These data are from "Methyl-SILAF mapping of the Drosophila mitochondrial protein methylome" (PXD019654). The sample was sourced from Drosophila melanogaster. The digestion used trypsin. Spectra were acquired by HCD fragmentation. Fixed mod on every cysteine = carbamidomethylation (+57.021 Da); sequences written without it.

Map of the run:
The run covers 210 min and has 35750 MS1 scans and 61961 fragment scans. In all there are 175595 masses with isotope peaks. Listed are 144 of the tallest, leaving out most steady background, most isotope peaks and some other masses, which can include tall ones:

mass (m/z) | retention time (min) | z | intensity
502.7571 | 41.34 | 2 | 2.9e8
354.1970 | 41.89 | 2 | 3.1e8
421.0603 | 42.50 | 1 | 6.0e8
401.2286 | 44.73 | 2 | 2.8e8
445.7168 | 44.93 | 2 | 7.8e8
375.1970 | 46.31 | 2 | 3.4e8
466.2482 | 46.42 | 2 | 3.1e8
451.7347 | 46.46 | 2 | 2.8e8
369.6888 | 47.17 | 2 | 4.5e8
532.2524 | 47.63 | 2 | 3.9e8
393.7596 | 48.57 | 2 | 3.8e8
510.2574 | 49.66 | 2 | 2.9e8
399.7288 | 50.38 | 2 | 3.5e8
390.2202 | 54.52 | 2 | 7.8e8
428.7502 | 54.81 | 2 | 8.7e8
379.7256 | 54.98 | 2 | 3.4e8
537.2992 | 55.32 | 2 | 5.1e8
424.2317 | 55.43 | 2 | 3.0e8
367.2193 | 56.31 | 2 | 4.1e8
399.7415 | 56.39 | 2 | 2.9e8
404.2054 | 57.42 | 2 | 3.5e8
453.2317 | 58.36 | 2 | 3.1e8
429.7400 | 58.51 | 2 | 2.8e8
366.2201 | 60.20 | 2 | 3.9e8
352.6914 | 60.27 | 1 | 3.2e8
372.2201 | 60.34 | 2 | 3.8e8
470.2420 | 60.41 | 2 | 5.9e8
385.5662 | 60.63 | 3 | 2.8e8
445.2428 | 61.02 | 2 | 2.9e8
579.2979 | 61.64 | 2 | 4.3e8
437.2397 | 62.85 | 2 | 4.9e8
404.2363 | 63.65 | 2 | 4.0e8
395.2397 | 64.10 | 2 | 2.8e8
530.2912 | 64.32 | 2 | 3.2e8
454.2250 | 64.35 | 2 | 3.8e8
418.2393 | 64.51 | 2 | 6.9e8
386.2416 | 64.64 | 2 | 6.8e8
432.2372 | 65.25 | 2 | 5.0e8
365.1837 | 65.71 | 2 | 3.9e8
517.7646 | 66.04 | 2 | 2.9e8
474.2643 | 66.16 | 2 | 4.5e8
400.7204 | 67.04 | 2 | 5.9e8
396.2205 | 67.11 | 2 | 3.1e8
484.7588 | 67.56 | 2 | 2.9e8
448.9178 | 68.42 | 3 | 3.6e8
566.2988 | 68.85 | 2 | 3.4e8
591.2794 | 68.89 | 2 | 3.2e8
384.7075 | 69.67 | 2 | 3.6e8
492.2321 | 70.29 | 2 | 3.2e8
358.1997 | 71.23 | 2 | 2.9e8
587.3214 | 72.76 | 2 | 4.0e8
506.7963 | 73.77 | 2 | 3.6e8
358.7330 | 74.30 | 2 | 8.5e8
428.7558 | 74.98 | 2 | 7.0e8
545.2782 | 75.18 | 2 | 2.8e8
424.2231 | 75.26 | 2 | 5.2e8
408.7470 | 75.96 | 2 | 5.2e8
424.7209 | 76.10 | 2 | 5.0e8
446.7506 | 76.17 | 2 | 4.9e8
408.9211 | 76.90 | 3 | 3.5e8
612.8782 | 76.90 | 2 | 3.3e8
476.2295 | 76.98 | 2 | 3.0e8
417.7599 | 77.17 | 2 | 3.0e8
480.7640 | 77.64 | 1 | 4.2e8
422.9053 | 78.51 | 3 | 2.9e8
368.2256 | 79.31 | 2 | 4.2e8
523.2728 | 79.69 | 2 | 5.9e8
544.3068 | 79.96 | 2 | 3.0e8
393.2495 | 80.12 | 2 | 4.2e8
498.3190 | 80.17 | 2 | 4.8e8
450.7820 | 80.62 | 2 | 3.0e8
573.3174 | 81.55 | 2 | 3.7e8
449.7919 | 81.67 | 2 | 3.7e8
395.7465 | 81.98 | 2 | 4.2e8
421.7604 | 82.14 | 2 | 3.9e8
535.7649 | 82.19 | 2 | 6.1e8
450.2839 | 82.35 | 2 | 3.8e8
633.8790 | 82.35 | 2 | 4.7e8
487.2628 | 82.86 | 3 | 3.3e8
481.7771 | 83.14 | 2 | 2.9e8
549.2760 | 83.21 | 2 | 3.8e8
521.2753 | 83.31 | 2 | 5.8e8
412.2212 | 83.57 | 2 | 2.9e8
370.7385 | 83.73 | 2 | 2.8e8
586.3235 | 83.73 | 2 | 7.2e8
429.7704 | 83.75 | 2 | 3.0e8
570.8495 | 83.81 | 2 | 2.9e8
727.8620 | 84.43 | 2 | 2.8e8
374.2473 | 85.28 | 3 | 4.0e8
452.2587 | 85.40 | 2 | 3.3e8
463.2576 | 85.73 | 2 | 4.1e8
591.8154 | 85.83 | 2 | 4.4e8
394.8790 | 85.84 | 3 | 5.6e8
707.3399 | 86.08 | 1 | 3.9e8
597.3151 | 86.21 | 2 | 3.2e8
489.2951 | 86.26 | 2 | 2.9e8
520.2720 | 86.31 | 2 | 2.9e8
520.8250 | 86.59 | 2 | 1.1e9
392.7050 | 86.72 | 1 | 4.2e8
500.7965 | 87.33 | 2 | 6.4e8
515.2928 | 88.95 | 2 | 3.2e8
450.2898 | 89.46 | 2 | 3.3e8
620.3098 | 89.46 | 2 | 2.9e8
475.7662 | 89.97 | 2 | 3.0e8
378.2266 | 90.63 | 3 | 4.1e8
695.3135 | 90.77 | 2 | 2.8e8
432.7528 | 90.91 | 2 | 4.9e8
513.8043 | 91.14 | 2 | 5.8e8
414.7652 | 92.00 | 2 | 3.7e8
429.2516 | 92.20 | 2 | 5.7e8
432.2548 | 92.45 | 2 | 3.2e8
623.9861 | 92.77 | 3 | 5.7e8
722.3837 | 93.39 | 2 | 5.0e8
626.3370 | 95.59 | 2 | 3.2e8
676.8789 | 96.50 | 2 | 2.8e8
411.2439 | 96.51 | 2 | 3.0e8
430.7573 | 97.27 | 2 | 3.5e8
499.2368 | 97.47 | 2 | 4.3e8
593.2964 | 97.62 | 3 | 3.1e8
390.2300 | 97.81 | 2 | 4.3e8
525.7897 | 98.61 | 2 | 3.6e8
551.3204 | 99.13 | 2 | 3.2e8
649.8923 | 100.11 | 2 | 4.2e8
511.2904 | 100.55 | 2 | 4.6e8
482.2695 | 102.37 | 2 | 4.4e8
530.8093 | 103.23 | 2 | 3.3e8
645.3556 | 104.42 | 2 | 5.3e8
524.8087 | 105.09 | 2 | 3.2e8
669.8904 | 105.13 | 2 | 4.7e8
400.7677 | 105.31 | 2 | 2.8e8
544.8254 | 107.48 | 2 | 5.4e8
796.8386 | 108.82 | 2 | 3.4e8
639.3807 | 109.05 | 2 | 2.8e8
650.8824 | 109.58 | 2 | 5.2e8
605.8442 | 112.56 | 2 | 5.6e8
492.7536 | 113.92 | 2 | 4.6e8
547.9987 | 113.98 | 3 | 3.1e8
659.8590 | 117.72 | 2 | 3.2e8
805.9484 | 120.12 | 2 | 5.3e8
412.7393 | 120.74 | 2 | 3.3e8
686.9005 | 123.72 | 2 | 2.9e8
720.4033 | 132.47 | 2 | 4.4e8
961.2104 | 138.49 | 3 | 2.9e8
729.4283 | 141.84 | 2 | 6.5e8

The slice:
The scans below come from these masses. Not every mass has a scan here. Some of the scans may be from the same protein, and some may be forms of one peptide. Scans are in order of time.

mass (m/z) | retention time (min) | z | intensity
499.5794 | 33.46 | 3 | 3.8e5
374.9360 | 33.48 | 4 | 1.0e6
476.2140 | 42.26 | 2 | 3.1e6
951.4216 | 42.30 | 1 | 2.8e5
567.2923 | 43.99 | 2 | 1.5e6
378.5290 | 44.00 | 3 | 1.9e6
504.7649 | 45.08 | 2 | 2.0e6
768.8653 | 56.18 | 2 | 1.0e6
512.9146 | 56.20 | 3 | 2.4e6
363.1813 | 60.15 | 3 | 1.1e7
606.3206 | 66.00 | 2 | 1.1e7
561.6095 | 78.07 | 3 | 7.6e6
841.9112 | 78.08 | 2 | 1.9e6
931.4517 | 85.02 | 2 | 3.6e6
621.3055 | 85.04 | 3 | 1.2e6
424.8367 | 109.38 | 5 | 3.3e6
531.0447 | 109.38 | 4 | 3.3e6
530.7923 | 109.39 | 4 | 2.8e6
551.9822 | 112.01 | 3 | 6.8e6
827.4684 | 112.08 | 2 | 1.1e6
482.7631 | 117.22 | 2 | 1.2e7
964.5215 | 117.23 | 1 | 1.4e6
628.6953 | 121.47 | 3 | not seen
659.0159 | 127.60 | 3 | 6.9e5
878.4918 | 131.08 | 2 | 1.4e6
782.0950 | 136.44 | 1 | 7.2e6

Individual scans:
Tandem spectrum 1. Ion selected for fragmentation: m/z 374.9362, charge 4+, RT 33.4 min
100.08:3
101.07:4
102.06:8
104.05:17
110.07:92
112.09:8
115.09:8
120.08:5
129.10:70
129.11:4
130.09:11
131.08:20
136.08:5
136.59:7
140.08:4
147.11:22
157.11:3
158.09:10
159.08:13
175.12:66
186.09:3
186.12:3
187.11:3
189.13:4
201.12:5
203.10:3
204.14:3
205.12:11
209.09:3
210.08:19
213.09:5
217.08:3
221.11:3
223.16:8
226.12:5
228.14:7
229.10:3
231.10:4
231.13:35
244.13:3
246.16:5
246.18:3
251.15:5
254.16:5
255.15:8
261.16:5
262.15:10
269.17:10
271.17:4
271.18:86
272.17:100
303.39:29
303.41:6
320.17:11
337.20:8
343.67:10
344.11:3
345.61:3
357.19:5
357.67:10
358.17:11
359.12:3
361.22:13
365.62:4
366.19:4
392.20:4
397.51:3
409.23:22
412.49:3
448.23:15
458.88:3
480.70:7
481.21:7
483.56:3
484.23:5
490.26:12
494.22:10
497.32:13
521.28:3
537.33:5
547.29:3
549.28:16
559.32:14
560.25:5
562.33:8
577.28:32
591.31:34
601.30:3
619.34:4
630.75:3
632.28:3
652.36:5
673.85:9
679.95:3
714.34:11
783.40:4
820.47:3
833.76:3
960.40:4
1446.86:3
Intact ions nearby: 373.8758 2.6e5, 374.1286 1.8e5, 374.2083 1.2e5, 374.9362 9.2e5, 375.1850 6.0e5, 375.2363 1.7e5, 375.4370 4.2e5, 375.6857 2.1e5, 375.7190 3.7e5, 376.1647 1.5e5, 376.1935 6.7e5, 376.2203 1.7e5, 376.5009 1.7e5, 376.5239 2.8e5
Fragment annotation: 175.12 is y1; 272.17 is y2; 136.59 is y2++; 409.23 is y3; 205.12 is y3++; 537.33 is y4; 269.17 is y4++; 652.36 is y5; 783.40 is y6; 392.20 is y6++; 320.17 is b2; 448.23 is b3; 577.28 is b4; 714.34 is b5; 357.67 is b5++; 960.40 is b7; 480.70 is b7++; 157.11 is y1-H2O; 158.09 is y1-NH3; 254.16 is y2-H2O; 255.15 is y2-NH3; 560.25 is b4-NH3; 549.28 is a4; 101.07 is imm Q; 102.06 is imm E; 104.05 is imm M; 110.07 is imm H; 112.09 is imm R-NH3; 136.08 is imm Y; 481.21 is b7++ iso1
Call: RYQEHMDKHPR
Match confidence: 99%
Alternative assignments: none close

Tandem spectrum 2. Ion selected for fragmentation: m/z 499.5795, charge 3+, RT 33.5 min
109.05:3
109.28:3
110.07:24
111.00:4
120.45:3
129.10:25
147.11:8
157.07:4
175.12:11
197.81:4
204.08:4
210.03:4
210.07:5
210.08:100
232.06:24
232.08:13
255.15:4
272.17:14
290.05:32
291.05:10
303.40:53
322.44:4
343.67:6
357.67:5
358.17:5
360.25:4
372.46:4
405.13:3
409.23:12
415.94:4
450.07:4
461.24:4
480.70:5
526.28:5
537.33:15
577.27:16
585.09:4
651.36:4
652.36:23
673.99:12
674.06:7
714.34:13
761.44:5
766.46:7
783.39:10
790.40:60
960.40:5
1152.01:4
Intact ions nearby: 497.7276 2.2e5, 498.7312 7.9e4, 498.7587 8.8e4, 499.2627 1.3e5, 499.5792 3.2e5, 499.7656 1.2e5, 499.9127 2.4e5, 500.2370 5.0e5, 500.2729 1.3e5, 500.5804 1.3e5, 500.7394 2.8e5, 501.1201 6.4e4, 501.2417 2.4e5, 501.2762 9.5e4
The same neutral mass as scan 1, in a different charge state and at about the same time. The peaks in common include that scan's b7, b7++, y1, y2, y3, y4, y5 and y6.
Fragment annotation: 175.12 is y1; 272.17 is y2; 409.23 is y3; 537.33 is y4; 652.36 is y5; 783.39 is y6; 577.27 is b4; 714.34 is b5; 357.67 is b5++; 960.40 is b7; 480.70 is b7++; 255.15 is y2-NH3; 110.07 is imm H
Call: RYQEHMDKHPR
Match confidence: 99%
Alternative assignments: none close

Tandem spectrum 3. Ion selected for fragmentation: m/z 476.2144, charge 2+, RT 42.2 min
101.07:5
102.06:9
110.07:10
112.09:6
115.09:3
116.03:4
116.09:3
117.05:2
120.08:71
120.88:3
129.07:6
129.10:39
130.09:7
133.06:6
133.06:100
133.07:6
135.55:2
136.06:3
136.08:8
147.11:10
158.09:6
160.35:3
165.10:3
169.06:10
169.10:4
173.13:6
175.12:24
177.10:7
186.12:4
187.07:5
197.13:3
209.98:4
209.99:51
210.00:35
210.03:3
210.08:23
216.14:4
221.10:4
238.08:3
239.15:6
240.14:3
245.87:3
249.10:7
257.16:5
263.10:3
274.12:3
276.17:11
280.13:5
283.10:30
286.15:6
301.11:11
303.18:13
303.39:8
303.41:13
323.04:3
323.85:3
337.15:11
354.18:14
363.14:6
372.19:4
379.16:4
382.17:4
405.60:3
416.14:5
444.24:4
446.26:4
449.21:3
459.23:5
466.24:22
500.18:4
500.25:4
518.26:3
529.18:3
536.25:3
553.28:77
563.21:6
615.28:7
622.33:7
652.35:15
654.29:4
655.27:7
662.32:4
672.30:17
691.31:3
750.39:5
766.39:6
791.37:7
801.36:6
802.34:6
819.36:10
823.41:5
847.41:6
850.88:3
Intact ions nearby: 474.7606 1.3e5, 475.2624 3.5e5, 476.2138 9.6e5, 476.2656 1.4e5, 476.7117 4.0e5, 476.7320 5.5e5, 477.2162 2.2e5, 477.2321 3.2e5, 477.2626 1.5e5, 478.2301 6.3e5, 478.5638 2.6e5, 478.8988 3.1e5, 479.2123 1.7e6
Fragment annotation: 133.06 is y1; 280.13 is y2; 337.15 is y3; 257.16 is b2; 500.25 is b4; 615.28 is b5; 672.30 is b6; 819.36 is b7; 116.03 is y1-NH3; 263.10 is y2-NH3; 563.21 is y5-H2O; 239.15 is b2-H2O; 240.14 is b2-NH3; 354.18 is b3-NH3; 654.29 is b6-H2O; 655.27 is b6-NH3; 801.36 is b7-H2O; 802.34 is b7-NH3; 791.37 is a7; 416.14 is internal NEDG; 101.07 is imm Q; 102.06 is imm E; 120.08 is imm F
Call: KQNEDGFN
Match confidence: 99%
Alternative assignments: none close

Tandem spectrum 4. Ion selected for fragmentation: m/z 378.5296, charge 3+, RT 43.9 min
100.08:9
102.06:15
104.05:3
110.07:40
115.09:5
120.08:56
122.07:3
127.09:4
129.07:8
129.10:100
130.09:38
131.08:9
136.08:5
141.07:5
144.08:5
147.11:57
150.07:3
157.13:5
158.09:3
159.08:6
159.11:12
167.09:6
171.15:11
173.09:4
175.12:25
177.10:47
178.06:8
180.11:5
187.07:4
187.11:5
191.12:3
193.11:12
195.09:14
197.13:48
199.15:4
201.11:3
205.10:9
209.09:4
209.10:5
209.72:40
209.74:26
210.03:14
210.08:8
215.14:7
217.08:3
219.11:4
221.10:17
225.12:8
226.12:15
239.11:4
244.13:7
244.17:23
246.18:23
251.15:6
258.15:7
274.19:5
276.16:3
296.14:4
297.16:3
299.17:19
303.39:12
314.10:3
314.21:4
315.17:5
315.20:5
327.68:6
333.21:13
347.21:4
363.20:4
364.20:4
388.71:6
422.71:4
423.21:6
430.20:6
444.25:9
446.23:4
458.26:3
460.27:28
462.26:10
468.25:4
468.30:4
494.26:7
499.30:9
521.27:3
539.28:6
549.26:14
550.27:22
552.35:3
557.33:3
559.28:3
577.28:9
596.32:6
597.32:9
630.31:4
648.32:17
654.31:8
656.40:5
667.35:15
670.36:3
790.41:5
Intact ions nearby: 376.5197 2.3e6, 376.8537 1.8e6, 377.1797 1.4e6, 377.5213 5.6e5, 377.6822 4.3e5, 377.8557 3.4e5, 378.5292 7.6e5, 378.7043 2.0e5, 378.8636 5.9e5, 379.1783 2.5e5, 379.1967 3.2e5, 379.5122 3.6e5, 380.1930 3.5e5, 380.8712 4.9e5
Fragment annotation: 147.11 is y1; 246.18 is y2; 333.21 is y3; 462.26 is y4; 577.28 is y5; 648.32 is y6; 388.71 is y7++; 446.23 is y8++; 129.10 is y1-H2O; 130.09 is y1-NH3; 315.20 is y3-H2O; 444.25 is y4-H2O; 559.28 is y5-H2O; 630.31 is y6-H2O; 225.12 is b2-H2O; 468.25 is b4-H2O; 539.28 is b5-H2O; 654.31 is b6-H2O; 102.06 is a1; 215.14 is a2; 315.17 is internal DKA; 430.20 is internal DKAD
Call: ELDKADESVK
Match confidence: 99%
Alternative assignments: none close

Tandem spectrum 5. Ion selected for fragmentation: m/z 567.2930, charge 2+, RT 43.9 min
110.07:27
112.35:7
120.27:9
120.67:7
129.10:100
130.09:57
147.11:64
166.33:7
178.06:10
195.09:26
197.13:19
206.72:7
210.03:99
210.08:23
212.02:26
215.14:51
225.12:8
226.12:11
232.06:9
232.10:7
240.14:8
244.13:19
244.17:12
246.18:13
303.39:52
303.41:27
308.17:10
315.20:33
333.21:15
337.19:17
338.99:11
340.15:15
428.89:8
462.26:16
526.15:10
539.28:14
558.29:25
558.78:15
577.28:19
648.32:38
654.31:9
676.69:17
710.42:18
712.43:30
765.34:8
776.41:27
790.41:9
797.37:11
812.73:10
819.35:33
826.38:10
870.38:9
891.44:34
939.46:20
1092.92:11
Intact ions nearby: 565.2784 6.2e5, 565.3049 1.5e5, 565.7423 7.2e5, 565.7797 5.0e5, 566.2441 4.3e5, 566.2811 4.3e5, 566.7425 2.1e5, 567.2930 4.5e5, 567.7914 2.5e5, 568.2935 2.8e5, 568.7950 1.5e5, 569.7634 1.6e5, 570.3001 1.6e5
Same neutral mass as scan 4, at another charge and at about the same time. Shared peaks include that scan's y1, y2, y3, y4, y5 and y6.
Fragment annotation: 147.11 is y1; 246.18 is y2; 333.21 is y3; 462.26 is y4; 577.28 is y5; 648.32 is y6; 776.41 is y7; 891.44 is y8; 129.10 is y1-H2O; 130.09 is y1-NH3; 315.20 is y3-H2O; 225.12 is b2-H2O; 340.15 is b3-H2O; 539.28 is b5-H2O; 654.31 is b6-H2O; 870.38 is b8-H2O; 215.14 is a2; 558.29 is p-H2O++; 558.78 is p-NH3++
Call: ELDKADESVK
Match confidence: 99%
Alternative assignments: none close

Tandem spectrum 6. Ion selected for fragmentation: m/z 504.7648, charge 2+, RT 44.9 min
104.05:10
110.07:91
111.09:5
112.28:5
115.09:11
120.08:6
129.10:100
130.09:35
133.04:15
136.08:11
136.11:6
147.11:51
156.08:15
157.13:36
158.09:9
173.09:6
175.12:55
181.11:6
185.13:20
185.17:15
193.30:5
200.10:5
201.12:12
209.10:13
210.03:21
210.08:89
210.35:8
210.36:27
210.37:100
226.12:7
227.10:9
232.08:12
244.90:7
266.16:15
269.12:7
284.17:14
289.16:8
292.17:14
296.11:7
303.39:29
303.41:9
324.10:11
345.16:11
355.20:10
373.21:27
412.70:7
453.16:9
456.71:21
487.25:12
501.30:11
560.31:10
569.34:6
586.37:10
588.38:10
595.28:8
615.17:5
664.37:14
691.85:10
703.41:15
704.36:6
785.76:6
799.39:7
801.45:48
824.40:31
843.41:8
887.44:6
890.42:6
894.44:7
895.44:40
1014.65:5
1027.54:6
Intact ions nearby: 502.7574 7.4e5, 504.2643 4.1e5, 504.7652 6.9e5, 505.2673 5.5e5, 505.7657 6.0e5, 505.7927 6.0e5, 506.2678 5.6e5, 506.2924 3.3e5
Fragment annotation: 147.11 is y1; 373.21 is y3; 501.30 is y4; 664.37 is y5; 824.40 is y6; 412.70 is y6++; 895.44 is y7; 185.13 is b2; 345.16 is b3; 129.10 is y1-H2O; 130.09 is y1-NH3; 355.20 is y3-H2O; 157.13 is a2; 133.04 is imm C(cam); 136.08 is imm Y
Call: IACYKPEK
Match confidence: 99%
Alternative assignments: none close

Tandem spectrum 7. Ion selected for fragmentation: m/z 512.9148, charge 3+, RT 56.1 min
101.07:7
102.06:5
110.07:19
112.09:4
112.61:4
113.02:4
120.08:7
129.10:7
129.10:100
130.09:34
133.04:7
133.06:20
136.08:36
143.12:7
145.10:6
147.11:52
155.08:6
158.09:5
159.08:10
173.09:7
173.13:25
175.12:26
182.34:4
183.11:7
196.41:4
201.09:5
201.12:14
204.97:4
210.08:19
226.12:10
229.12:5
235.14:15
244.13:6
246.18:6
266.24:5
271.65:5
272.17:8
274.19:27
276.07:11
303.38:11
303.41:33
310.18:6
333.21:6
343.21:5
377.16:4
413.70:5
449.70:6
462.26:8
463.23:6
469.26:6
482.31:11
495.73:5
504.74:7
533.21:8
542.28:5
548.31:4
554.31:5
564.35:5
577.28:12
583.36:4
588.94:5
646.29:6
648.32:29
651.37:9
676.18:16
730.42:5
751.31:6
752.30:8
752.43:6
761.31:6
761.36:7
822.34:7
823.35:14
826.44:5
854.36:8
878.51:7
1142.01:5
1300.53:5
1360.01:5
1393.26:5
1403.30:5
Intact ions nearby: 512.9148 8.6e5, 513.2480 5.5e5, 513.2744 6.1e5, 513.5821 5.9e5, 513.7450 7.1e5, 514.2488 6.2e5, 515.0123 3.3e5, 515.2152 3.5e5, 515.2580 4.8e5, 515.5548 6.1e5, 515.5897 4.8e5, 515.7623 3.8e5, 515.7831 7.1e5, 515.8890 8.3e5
Relative to scan 5, the neutral mass is about 403.15 Da heavier. Shared peaks include scan 5's y1, y2, y3, y4, y5 and y6.
Fragment annotation: 147.11 is y1; 246.18 is y2; 333.21 is y3; 462.26 is y4; 577.28 is y5; 648.32 is y6; 276.07 is b2; 533.21 is b4; 646.29 is b5; 761.31 is b6; 129.10 is y1-H2O; 130.09 is y1-NH3; 102.06 is imm E; 133.04 is imm C(cam)
Call: DCKELDKADESVK
Match confidence: 99%
Alternative assignments: none close

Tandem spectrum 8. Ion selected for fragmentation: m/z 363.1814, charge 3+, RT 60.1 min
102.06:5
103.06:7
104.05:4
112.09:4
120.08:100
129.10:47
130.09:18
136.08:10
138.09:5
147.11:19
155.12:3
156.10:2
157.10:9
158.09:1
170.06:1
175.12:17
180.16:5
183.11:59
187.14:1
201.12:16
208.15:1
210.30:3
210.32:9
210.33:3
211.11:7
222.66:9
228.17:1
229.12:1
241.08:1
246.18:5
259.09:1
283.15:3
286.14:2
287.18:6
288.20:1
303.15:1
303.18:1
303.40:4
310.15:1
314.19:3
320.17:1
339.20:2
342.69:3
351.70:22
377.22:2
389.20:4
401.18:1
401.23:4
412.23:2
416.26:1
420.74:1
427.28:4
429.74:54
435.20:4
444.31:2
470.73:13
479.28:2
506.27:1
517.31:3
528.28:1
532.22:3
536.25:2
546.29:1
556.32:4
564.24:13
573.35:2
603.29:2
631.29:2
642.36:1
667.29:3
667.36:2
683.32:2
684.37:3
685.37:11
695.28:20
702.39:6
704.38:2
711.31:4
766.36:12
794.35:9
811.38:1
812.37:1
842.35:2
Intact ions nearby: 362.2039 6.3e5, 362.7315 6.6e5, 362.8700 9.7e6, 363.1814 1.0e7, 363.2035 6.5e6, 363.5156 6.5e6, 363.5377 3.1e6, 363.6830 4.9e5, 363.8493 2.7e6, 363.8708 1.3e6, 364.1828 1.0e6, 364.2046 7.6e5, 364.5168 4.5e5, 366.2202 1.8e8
Fragment annotation: 147.11 is y1; 246.18 is y2; 377.22 is y3; 506.27 is y4; 389.20 is y6++; 470.73 is y7++; 711.31 is b5; 842.35 is b6; 129.10 is y1-H2O; 130.09 is y1-NH3; 228.17 is y2-H2O; 283.15 is a2; 683.32 is a5; 401.18 is internal RDE; 435.20 is internal YRD; 532.22 is internal RDEM; 564.24 is internal YRDE; 102.06 is imm E; 104.05 is imm M; 112.09 is imm R-NH3; 120.08 is imm F; 136.08 is imm Y
Call: FYRDEMVK
Match confidence: 99%
Alternative assignments: none close

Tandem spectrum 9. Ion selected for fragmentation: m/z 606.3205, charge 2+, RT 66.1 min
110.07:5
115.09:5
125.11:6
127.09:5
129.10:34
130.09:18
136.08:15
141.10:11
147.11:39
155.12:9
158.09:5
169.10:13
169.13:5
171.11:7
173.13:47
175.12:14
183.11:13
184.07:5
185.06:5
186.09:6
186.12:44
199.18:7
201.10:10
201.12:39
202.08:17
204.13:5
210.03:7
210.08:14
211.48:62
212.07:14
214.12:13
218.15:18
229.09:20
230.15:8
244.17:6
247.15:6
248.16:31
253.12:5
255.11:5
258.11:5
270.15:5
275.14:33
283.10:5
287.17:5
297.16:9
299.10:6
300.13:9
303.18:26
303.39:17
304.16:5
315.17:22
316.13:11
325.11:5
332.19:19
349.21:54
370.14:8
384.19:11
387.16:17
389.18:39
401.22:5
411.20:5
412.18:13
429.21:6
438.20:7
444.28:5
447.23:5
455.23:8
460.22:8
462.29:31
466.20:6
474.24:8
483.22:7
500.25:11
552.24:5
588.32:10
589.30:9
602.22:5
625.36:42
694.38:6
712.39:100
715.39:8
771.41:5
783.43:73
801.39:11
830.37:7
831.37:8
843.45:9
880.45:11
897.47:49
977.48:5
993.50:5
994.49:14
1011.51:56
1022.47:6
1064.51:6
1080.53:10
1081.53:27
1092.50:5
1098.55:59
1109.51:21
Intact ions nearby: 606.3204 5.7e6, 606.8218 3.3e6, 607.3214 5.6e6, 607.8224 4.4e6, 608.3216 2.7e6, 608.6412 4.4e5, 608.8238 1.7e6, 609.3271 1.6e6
Fragment annotation: 147.11 is y1; 248.16 is y2; 349.21 is y3; 462.29 is y4; 625.36 is y5; 712.39 is y6; 783.43 is y7; 897.47 is y8; 1011.51 is y9; 1098.55 is y10; 201.12 is b2; 315.17 is b3; 429.21 is b4; 500.25 is b5; 129.10 is y1-H2O; 130.09 is y1-NH3; 230.15 is y2-H2O; 444.28 is y4-H2O; 694.38 is y6-H2O; 880.45 is y8-NH3; 993.50 is y9-H2O; 994.49 is y9-NH3; 1080.53 is y10-H2O; 1081.53 is y10-NH3; 183.11 is b2-H2O; 297.16 is b3-H2O; 411.20 is b4-H2O; 412.18 is b4-NH3; 483.22 is b5-NH3; 173.13 is a2; 287.17 is a3; 401.22 is a4; 158.09 is internal NA-CO; 184.07 is internal SN-H2O; 186.09 is internal NA; 201.10 is internal NN-CO; 202.08 is internal SN; 229.09 is internal NN; 300.13 is internal NNA; 316.13 is internal SNN; 387.16 is internal SNNA; 136.08 is imm Y
Call: LSNNASYLTTK
Match confidence: 99%
Alternative assignments: none close

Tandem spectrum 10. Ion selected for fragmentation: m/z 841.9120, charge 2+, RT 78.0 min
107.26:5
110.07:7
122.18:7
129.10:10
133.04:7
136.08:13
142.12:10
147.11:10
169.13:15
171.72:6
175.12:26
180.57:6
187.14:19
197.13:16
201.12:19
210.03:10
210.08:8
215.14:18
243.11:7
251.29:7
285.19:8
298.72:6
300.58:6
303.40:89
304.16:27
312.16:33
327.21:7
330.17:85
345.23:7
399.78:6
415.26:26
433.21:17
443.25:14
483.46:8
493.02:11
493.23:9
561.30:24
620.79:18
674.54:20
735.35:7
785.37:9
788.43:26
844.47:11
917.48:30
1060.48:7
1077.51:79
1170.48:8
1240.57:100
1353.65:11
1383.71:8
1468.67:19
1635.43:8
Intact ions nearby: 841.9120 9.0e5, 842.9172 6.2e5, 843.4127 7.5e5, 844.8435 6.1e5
Fragment annotation: 175.12 is y1; 304.16 is y2; 433.21 is y3; 561.30 is y4; 788.43 is y6; 917.48 is y7; 1077.51 is y8; 1240.57 is y9; 620.79 is y9++; 1353.65 is y10; 1468.67 is y11; 785.37 is y12++; 215.14 is b2; 330.17 is b3; 443.25 is b4; 1060.48 is y8-NH3; 197.13 is b2-H2O; 312.16 is b3-H2O; 187.14 is a2; 415.26 is a4; 493.23 is internal TDIY; 133.04 is imm C(cam); 136.08 is imm Y
Call: LTDIYCENLKEER
Match confidence: 99%
Alternative assignments: none close

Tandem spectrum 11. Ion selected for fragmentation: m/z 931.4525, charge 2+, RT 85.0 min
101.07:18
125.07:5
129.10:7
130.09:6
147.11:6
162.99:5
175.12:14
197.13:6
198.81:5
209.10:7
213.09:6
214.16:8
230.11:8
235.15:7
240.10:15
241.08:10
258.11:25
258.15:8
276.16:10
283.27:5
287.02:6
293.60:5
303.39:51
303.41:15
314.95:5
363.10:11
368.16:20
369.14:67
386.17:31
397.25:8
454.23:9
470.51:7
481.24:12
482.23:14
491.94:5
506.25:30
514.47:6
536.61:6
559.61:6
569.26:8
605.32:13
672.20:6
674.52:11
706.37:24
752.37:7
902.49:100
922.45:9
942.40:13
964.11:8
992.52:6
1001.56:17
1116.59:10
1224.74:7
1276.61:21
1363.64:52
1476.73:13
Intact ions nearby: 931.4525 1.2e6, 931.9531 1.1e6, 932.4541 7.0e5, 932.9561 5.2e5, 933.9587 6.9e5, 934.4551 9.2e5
Fragment annotation: 147.11 is y1; 276.16 is y2; 506.25 is y4; 605.32 is y5; 706.37 is y6; 902.49 is y8; 1001.56 is y9; 1116.59 is y10; 1276.61 is y11; 1363.64 is y12; 1476.73 is y13; 258.11 is b2; 386.17 is b3; 129.10 is y1-H2O; 130.09 is y1-NH3; 258.15 is y2-H2O; 240.10 is b2-H2O; 241.08 is b2-NH3; 368.16 is b3-H2O; 369.14 is b3-NH3; 481.24 is b4-H2O; 482.23 is b4-NH3; 569.26 is b5-NH3; 942.40 is b8-H2O; 101.07 is a1; 230.11 is a2; 922.45 is p-H2O++; 197.13 is internal VP; 363.10 is internal SCD; 397.25 is internal VPVT
Call: QEQISCDVPVTVTEEK
Match confidence: 99%
Alternative assignments: none close

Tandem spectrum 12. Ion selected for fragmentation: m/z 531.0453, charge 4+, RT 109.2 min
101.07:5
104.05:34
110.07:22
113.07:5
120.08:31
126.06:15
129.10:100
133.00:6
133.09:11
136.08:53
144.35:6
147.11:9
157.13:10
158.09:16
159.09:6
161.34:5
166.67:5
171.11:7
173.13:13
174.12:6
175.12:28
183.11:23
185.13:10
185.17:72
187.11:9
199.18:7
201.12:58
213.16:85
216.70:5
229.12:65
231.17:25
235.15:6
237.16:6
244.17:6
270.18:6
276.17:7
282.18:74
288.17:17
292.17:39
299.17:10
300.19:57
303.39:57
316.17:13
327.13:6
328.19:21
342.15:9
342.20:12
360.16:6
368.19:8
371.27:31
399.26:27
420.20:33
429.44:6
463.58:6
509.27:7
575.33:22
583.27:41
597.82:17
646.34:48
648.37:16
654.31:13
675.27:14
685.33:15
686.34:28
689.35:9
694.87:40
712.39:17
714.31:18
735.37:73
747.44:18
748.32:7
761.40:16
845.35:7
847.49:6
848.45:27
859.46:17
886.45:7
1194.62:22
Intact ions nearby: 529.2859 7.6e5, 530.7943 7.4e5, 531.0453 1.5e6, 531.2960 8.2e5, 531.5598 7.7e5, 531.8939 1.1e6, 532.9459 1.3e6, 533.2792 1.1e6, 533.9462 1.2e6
Fragment annotation: 175.12 is y1; 276.17 is y2; 575.33 is y4; 288.17 is y4++; 712.39 is y5; 859.46 is y6; 1194.62 is y9; 597.82 is y9++; 646.34 is y10++; 694.87 is y11++; 463.58 is y11+++; 229.12 is b2; 342.20 is b3; 158.09 is y1-NH3; 201.12 is a2; 292.17 is internal PPP; 328.19 is internal DLV; 110.07 is imm H; 120.08 is imm F; 136.08 is imm Y; 159.09 is imm W
Call: LDLVYKPPPTHFHWITR with an M+1 precursor
Match confidence: 99%
Alternative assignments: none close

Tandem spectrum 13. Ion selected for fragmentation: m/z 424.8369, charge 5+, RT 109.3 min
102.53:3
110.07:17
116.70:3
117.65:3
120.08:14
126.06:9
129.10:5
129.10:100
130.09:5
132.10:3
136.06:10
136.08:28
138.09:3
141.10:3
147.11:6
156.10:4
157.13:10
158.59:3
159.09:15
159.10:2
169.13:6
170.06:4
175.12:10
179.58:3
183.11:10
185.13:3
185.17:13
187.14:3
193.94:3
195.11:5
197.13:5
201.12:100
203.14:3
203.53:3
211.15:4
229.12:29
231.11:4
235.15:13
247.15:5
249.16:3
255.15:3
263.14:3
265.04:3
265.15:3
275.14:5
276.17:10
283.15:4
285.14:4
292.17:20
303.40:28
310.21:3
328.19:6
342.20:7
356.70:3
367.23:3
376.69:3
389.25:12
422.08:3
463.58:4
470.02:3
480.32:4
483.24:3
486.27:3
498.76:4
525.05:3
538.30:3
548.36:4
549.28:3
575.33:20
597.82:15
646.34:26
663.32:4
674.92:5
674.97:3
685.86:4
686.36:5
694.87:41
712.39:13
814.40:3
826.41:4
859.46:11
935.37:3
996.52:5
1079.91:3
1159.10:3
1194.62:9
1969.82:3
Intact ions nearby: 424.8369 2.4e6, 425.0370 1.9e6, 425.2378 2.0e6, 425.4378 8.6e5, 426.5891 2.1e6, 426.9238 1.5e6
Fragment annotation: 175.12 is y1; 276.17 is y2; 389.25 is y3; 575.33 is y4; 712.39 is y5; 356.70 is y5++; 859.46 is y6; 996.52 is y7; 498.76 is y7++; 549.28 is y8++; 1194.62 is y9; 597.82 is y9++; 646.34 is y10++; 694.87 is y11++; 463.58 is y11+++; 229.12 is b2; 342.20 is b3; 685.86 is y11-H2O++; 201.12 is a2; 195.11 is internal PP; 235.15 is internal VY-CO; 263.14 is internal VY; 285.14 is internal HF; 292.17 is internal YK; 328.19 is internal DLV; 483.24 is internal PTHF; 110.07 is imm H; 120.08 is imm F; 136.08 is imm Y; 159.09 is imm W; 686.36 is y11-H2O++ iso1
Call: LDLVYKPPPTHFHWITR
Match confidence: 99%
Alternative assignments: none close

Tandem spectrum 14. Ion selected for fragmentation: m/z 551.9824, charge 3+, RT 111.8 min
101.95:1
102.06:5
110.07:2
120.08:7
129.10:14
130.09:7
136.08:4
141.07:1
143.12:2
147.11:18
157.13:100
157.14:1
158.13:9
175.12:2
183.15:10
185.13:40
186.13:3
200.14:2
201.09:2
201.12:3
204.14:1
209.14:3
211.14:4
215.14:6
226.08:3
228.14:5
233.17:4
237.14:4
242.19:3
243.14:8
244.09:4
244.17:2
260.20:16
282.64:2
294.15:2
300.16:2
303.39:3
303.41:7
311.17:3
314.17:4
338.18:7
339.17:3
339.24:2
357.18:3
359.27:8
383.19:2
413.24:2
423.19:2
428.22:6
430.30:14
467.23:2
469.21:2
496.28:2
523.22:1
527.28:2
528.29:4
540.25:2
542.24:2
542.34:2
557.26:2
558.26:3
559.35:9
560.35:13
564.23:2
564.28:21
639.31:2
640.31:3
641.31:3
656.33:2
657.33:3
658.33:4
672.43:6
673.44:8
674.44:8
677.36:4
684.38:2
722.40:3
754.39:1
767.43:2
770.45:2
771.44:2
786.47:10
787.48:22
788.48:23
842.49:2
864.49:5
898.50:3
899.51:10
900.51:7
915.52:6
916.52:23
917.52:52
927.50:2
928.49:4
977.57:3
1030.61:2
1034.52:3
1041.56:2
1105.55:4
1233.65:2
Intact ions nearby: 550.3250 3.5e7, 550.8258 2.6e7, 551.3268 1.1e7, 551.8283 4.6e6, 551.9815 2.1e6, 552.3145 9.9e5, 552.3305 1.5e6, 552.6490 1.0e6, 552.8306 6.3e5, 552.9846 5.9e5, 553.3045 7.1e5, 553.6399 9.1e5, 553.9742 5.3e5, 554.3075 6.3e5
Fragment annotation: 175.12 is y1; 338.18 is y2; 467.23 is y3; 564.28 is y4; 282.64 is y4++; 677.36 is y5; 1034.52 is y8; 1105.55 is y9; 1233.65 is y10; 722.40 is y12++; 211.14 is b2; 864.49 is b8; 977.57 is b9; 183.15 is a2; 102.06 is imm E; 136.08 is imm Y
Call: LPPLKADELLPEYR
Match confidence: 90%
Alternative assignments: none close

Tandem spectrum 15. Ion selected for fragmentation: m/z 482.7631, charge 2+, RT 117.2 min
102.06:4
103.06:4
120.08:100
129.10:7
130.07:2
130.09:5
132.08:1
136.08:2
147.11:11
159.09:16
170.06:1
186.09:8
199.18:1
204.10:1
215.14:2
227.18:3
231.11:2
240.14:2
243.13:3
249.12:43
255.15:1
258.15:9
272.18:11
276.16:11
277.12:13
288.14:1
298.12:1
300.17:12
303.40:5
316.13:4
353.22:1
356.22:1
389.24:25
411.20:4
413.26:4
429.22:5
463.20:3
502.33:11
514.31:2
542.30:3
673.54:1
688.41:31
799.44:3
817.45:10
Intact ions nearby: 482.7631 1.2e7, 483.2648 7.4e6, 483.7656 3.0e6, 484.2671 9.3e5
Fragment annotation: 147.11 is y1; 276.16 is y2; 389.24 is y3; 502.33 is y4; 688.41 is y5; 817.45 is y6; 277.12 is b2; 463.20 is b3; 129.10 is y1-H2O; 130.09 is y1-NH3; 258.15 is y2-H2O; 799.44 is y6-H2O; 249.12 is a2; 199.18 is internal IL-CO; 215.14 is internal LE-CO; 227.18 is internal IL; 243.13 is internal LE; 272.18 is internal WI-CO; 288.14 is internal EW-CO; 298.12 is internal EW-H2O; 300.17 is internal WI; 316.13 is internal EW; 356.22 is internal ILE; 411.20 is internal EWI-H2O; 413.26 is internal WIL; 429.22 is internal EWI; 542.30 is internal EWIL; 102.06 is imm E; 120.08 is imm F; 159.09 is imm W
Call: FEWILEK
Match confidence: 99%
Alternative assignments: none close

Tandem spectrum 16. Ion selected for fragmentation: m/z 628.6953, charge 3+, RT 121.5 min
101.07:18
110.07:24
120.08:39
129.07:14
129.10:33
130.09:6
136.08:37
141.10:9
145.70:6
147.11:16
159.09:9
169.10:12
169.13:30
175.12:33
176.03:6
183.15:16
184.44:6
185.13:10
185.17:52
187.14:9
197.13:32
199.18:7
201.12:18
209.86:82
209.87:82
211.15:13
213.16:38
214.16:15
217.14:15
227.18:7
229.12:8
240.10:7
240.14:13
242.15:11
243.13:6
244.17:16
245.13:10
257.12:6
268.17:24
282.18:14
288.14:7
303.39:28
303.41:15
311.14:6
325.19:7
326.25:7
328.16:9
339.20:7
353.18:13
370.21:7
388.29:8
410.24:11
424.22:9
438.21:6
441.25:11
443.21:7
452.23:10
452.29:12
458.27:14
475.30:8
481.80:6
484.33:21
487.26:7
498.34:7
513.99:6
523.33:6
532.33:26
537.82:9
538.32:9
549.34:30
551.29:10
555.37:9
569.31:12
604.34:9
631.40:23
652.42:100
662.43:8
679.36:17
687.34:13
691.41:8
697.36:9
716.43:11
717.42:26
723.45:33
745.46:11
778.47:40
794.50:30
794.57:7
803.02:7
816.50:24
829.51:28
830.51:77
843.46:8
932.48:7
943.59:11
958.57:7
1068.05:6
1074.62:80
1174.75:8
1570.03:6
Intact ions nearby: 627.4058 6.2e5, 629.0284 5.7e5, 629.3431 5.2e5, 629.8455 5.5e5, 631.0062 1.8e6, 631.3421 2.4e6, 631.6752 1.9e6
Fragment annotation: 147.11 is y1; 388.29 is y3; 717.42 is y6; 830.51 is y7; 1074.62 is y9; 537.82 is y9++; 242.15 is b2; 370.21 is b3; 441.25 is b4; 569.31 is b5; 697.36 is b6; 129.10 is y1-H2O; 130.09 is y1-NH3; 353.18 is b3-NH3; 424.22 is b4-NH3; 551.29 is b5-H2O; 679.36 is b6-H2O; 101.07 is a1; 214.16 is a2; 328.16 is internal QAQ; 339.20 is internal QIP; 443.21 is internal LEEA; 487.26 is internal PFLE; 687.34 is internal PFLEEA; 120.08 is imm F; 538.32 is y9++ iso1
Call: QLQAQQIPFLEEAIKK
Match confidence: 99%
Alternative assignments: none close

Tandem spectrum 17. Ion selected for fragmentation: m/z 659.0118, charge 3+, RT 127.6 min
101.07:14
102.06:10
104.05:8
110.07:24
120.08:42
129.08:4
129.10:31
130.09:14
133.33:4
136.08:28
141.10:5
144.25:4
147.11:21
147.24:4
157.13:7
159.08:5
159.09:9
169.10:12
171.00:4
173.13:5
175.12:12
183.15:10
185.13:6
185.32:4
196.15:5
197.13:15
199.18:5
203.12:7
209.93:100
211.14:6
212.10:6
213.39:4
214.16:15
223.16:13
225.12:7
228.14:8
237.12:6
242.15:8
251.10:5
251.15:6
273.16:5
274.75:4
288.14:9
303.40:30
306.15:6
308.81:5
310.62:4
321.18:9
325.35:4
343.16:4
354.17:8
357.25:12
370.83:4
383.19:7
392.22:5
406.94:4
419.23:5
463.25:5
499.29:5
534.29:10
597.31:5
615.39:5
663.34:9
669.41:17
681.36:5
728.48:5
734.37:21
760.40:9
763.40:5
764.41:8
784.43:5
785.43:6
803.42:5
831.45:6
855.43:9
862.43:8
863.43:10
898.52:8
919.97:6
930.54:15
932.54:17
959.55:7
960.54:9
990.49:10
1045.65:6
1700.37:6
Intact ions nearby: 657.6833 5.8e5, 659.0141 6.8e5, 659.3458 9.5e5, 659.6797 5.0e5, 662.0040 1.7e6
Fragment annotation: 147.11 is y1; 321.18 is y3; 392.22 is y4; 463.25 is y5; 534.29 is y6; 663.34 is y7; 734.37 is y8; 862.43 is y9; 990.49 is y10; 242.15 is b2; 129.10 is y1-H2O; 130.09 is y1-NH3; 225.12 is b2-NH3; 354.17 is b3-NH3; 597.31 is b5-H2O; 855.43 is b7-NH3; 101.07 is a1; 214.16 is a2; 343.16 is internal AEAA; 499.29 is internal KELQ; 102.06 is imm E; 104.05 is imm M
Call: QLEMLKELQQAEAAASSK
Match confidence: 99%
Alternative assignments: none close

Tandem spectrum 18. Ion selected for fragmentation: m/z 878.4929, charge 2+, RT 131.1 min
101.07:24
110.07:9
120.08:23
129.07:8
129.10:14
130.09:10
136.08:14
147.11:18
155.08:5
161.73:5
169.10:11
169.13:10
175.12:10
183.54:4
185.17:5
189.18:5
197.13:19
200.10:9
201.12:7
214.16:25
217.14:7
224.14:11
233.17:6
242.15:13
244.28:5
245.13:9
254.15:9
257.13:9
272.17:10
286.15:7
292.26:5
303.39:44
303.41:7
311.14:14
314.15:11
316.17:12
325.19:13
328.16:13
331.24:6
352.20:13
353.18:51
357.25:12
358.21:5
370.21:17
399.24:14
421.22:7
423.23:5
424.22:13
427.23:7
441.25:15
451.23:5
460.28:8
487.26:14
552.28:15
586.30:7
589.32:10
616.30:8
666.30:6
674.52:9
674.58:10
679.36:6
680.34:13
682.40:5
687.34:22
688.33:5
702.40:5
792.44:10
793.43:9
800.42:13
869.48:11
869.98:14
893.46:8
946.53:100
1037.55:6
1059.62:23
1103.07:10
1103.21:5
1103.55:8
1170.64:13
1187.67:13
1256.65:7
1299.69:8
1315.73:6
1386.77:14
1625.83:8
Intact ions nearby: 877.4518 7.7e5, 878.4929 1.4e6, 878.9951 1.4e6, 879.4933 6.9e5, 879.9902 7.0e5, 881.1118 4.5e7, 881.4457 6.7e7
Against scan 16, this peptide measures about 128.09 Da lighter. Shared peaks include that scan's b2, b3, b4 and y1. Moved by the same mass: scan 16's y6 to 589.32 (y5 here), y7 to 702.40 (y6 here), y9 to 946.53 (y8 here).
Fragment annotation: 147.11 is y1; 331.24 is y3; 460.28 is y4; 589.32 is y5; 702.40 is y6; 946.53 is y8; 1059.62 is y9; 1187.67 is y10; 1315.73 is y11; 1386.77 is y12; 242.15 is b2; 370.21 is b3; 441.25 is b4; 129.10 is y1-H2O; 130.09 is y1-NH3; 1170.64 is y10-NH3; 224.14 is b2-H2O; 352.20 is b3-H2O; 353.18 is b3-NH3; 423.23 is b4-H2O; 424.22 is b4-NH3; 552.28 is b5-NH3; 679.36 is b6-H2O; 680.34 is b6-NH3; 792.44 is b7-H2O; 793.43 is b7-NH3; 1037.55 is b9-NH3; 101.07 is a1; 214.16 is a2; 869.48 is p-H2O++; 869.98 is p-NH3++; 200.10 is internal QA; 217.14 is internal PF-CO; 245.13 is internal PF; 257.13 is internal QQ; 328.16 is internal QAQ; 358.21 is internal IPF; 487.26 is internal PFLE; 616.30 is internal PFLEE; 687.34 is internal PFLEEA; 120.08 is imm F
Call: QLQAQQIPFLEEAIK
Match confidence: 99%
Alternative assignments: none close

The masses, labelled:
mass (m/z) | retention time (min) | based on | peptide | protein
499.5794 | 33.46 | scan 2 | RYQEHMDKHPR | bonsai
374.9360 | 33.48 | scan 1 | RYQEHMDKHPR | bonsai
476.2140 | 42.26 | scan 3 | KQNEDGFN | bonsai
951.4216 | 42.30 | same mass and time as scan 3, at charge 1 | KQNEDGFN | bonsai
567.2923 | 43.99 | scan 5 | ELDKADESVK | bonsai
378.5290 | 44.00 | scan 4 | ELDKADESVK | bonsai
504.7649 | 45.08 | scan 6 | IACYKPEK | bonsai
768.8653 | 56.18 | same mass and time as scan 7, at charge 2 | DCKELDKADESVK | bonsai
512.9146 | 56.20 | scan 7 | DCKELDKADESVK | bonsai
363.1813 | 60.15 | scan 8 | FYRDEMVK | bonsai
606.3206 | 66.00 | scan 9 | LSNNASYLTTK | bonsai
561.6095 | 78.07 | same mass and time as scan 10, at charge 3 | LTDIYCENLKEER | bonsai
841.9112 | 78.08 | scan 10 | LTDIYCENLKEER | bonsai
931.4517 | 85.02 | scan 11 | QEQISCDVPVTVTEEK | bonsai
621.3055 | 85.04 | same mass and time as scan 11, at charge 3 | QEQISCDVPVTVTEEK | bonsai
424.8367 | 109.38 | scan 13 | LDLVYKPPPTHFHWITR | bonsai
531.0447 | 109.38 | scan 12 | LDLVYKPPPTHFHWITR with an M+1 precursor | bonsai
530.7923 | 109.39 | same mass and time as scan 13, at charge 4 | LDLVYKPPPTHFHWITR | bonsai
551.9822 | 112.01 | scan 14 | LPPLKADELLPEYR | bonsai
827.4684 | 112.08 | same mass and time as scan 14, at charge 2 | LPPLKADELLPEYR | bonsai
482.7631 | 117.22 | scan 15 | FEWILEK | bonsai
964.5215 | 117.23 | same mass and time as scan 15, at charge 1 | FEWILEK | bonsai
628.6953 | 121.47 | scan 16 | QLQAQQIPFLEEAIKK | bonsai
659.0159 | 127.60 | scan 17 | QLEMLKELQQAEAAASSK | bonsai
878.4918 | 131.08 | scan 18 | QLQAQQIPFLEEAIK | bonsai
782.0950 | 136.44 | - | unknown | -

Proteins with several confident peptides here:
- Scans 1, 2, 3, 4, 5, 6, 7, 8, 9, 10, 11, 12, 13, 14, 15, 16, 17 and 18: 15 peptides of Small ribosomal subunit protein uS15m (bonsai, Q8WTC1). These scans cover residues 35-42, 49-75, 80-98, 123-133, 163-186, 193-205, 212-227, 233-248 and 255-280 of its 280 residues.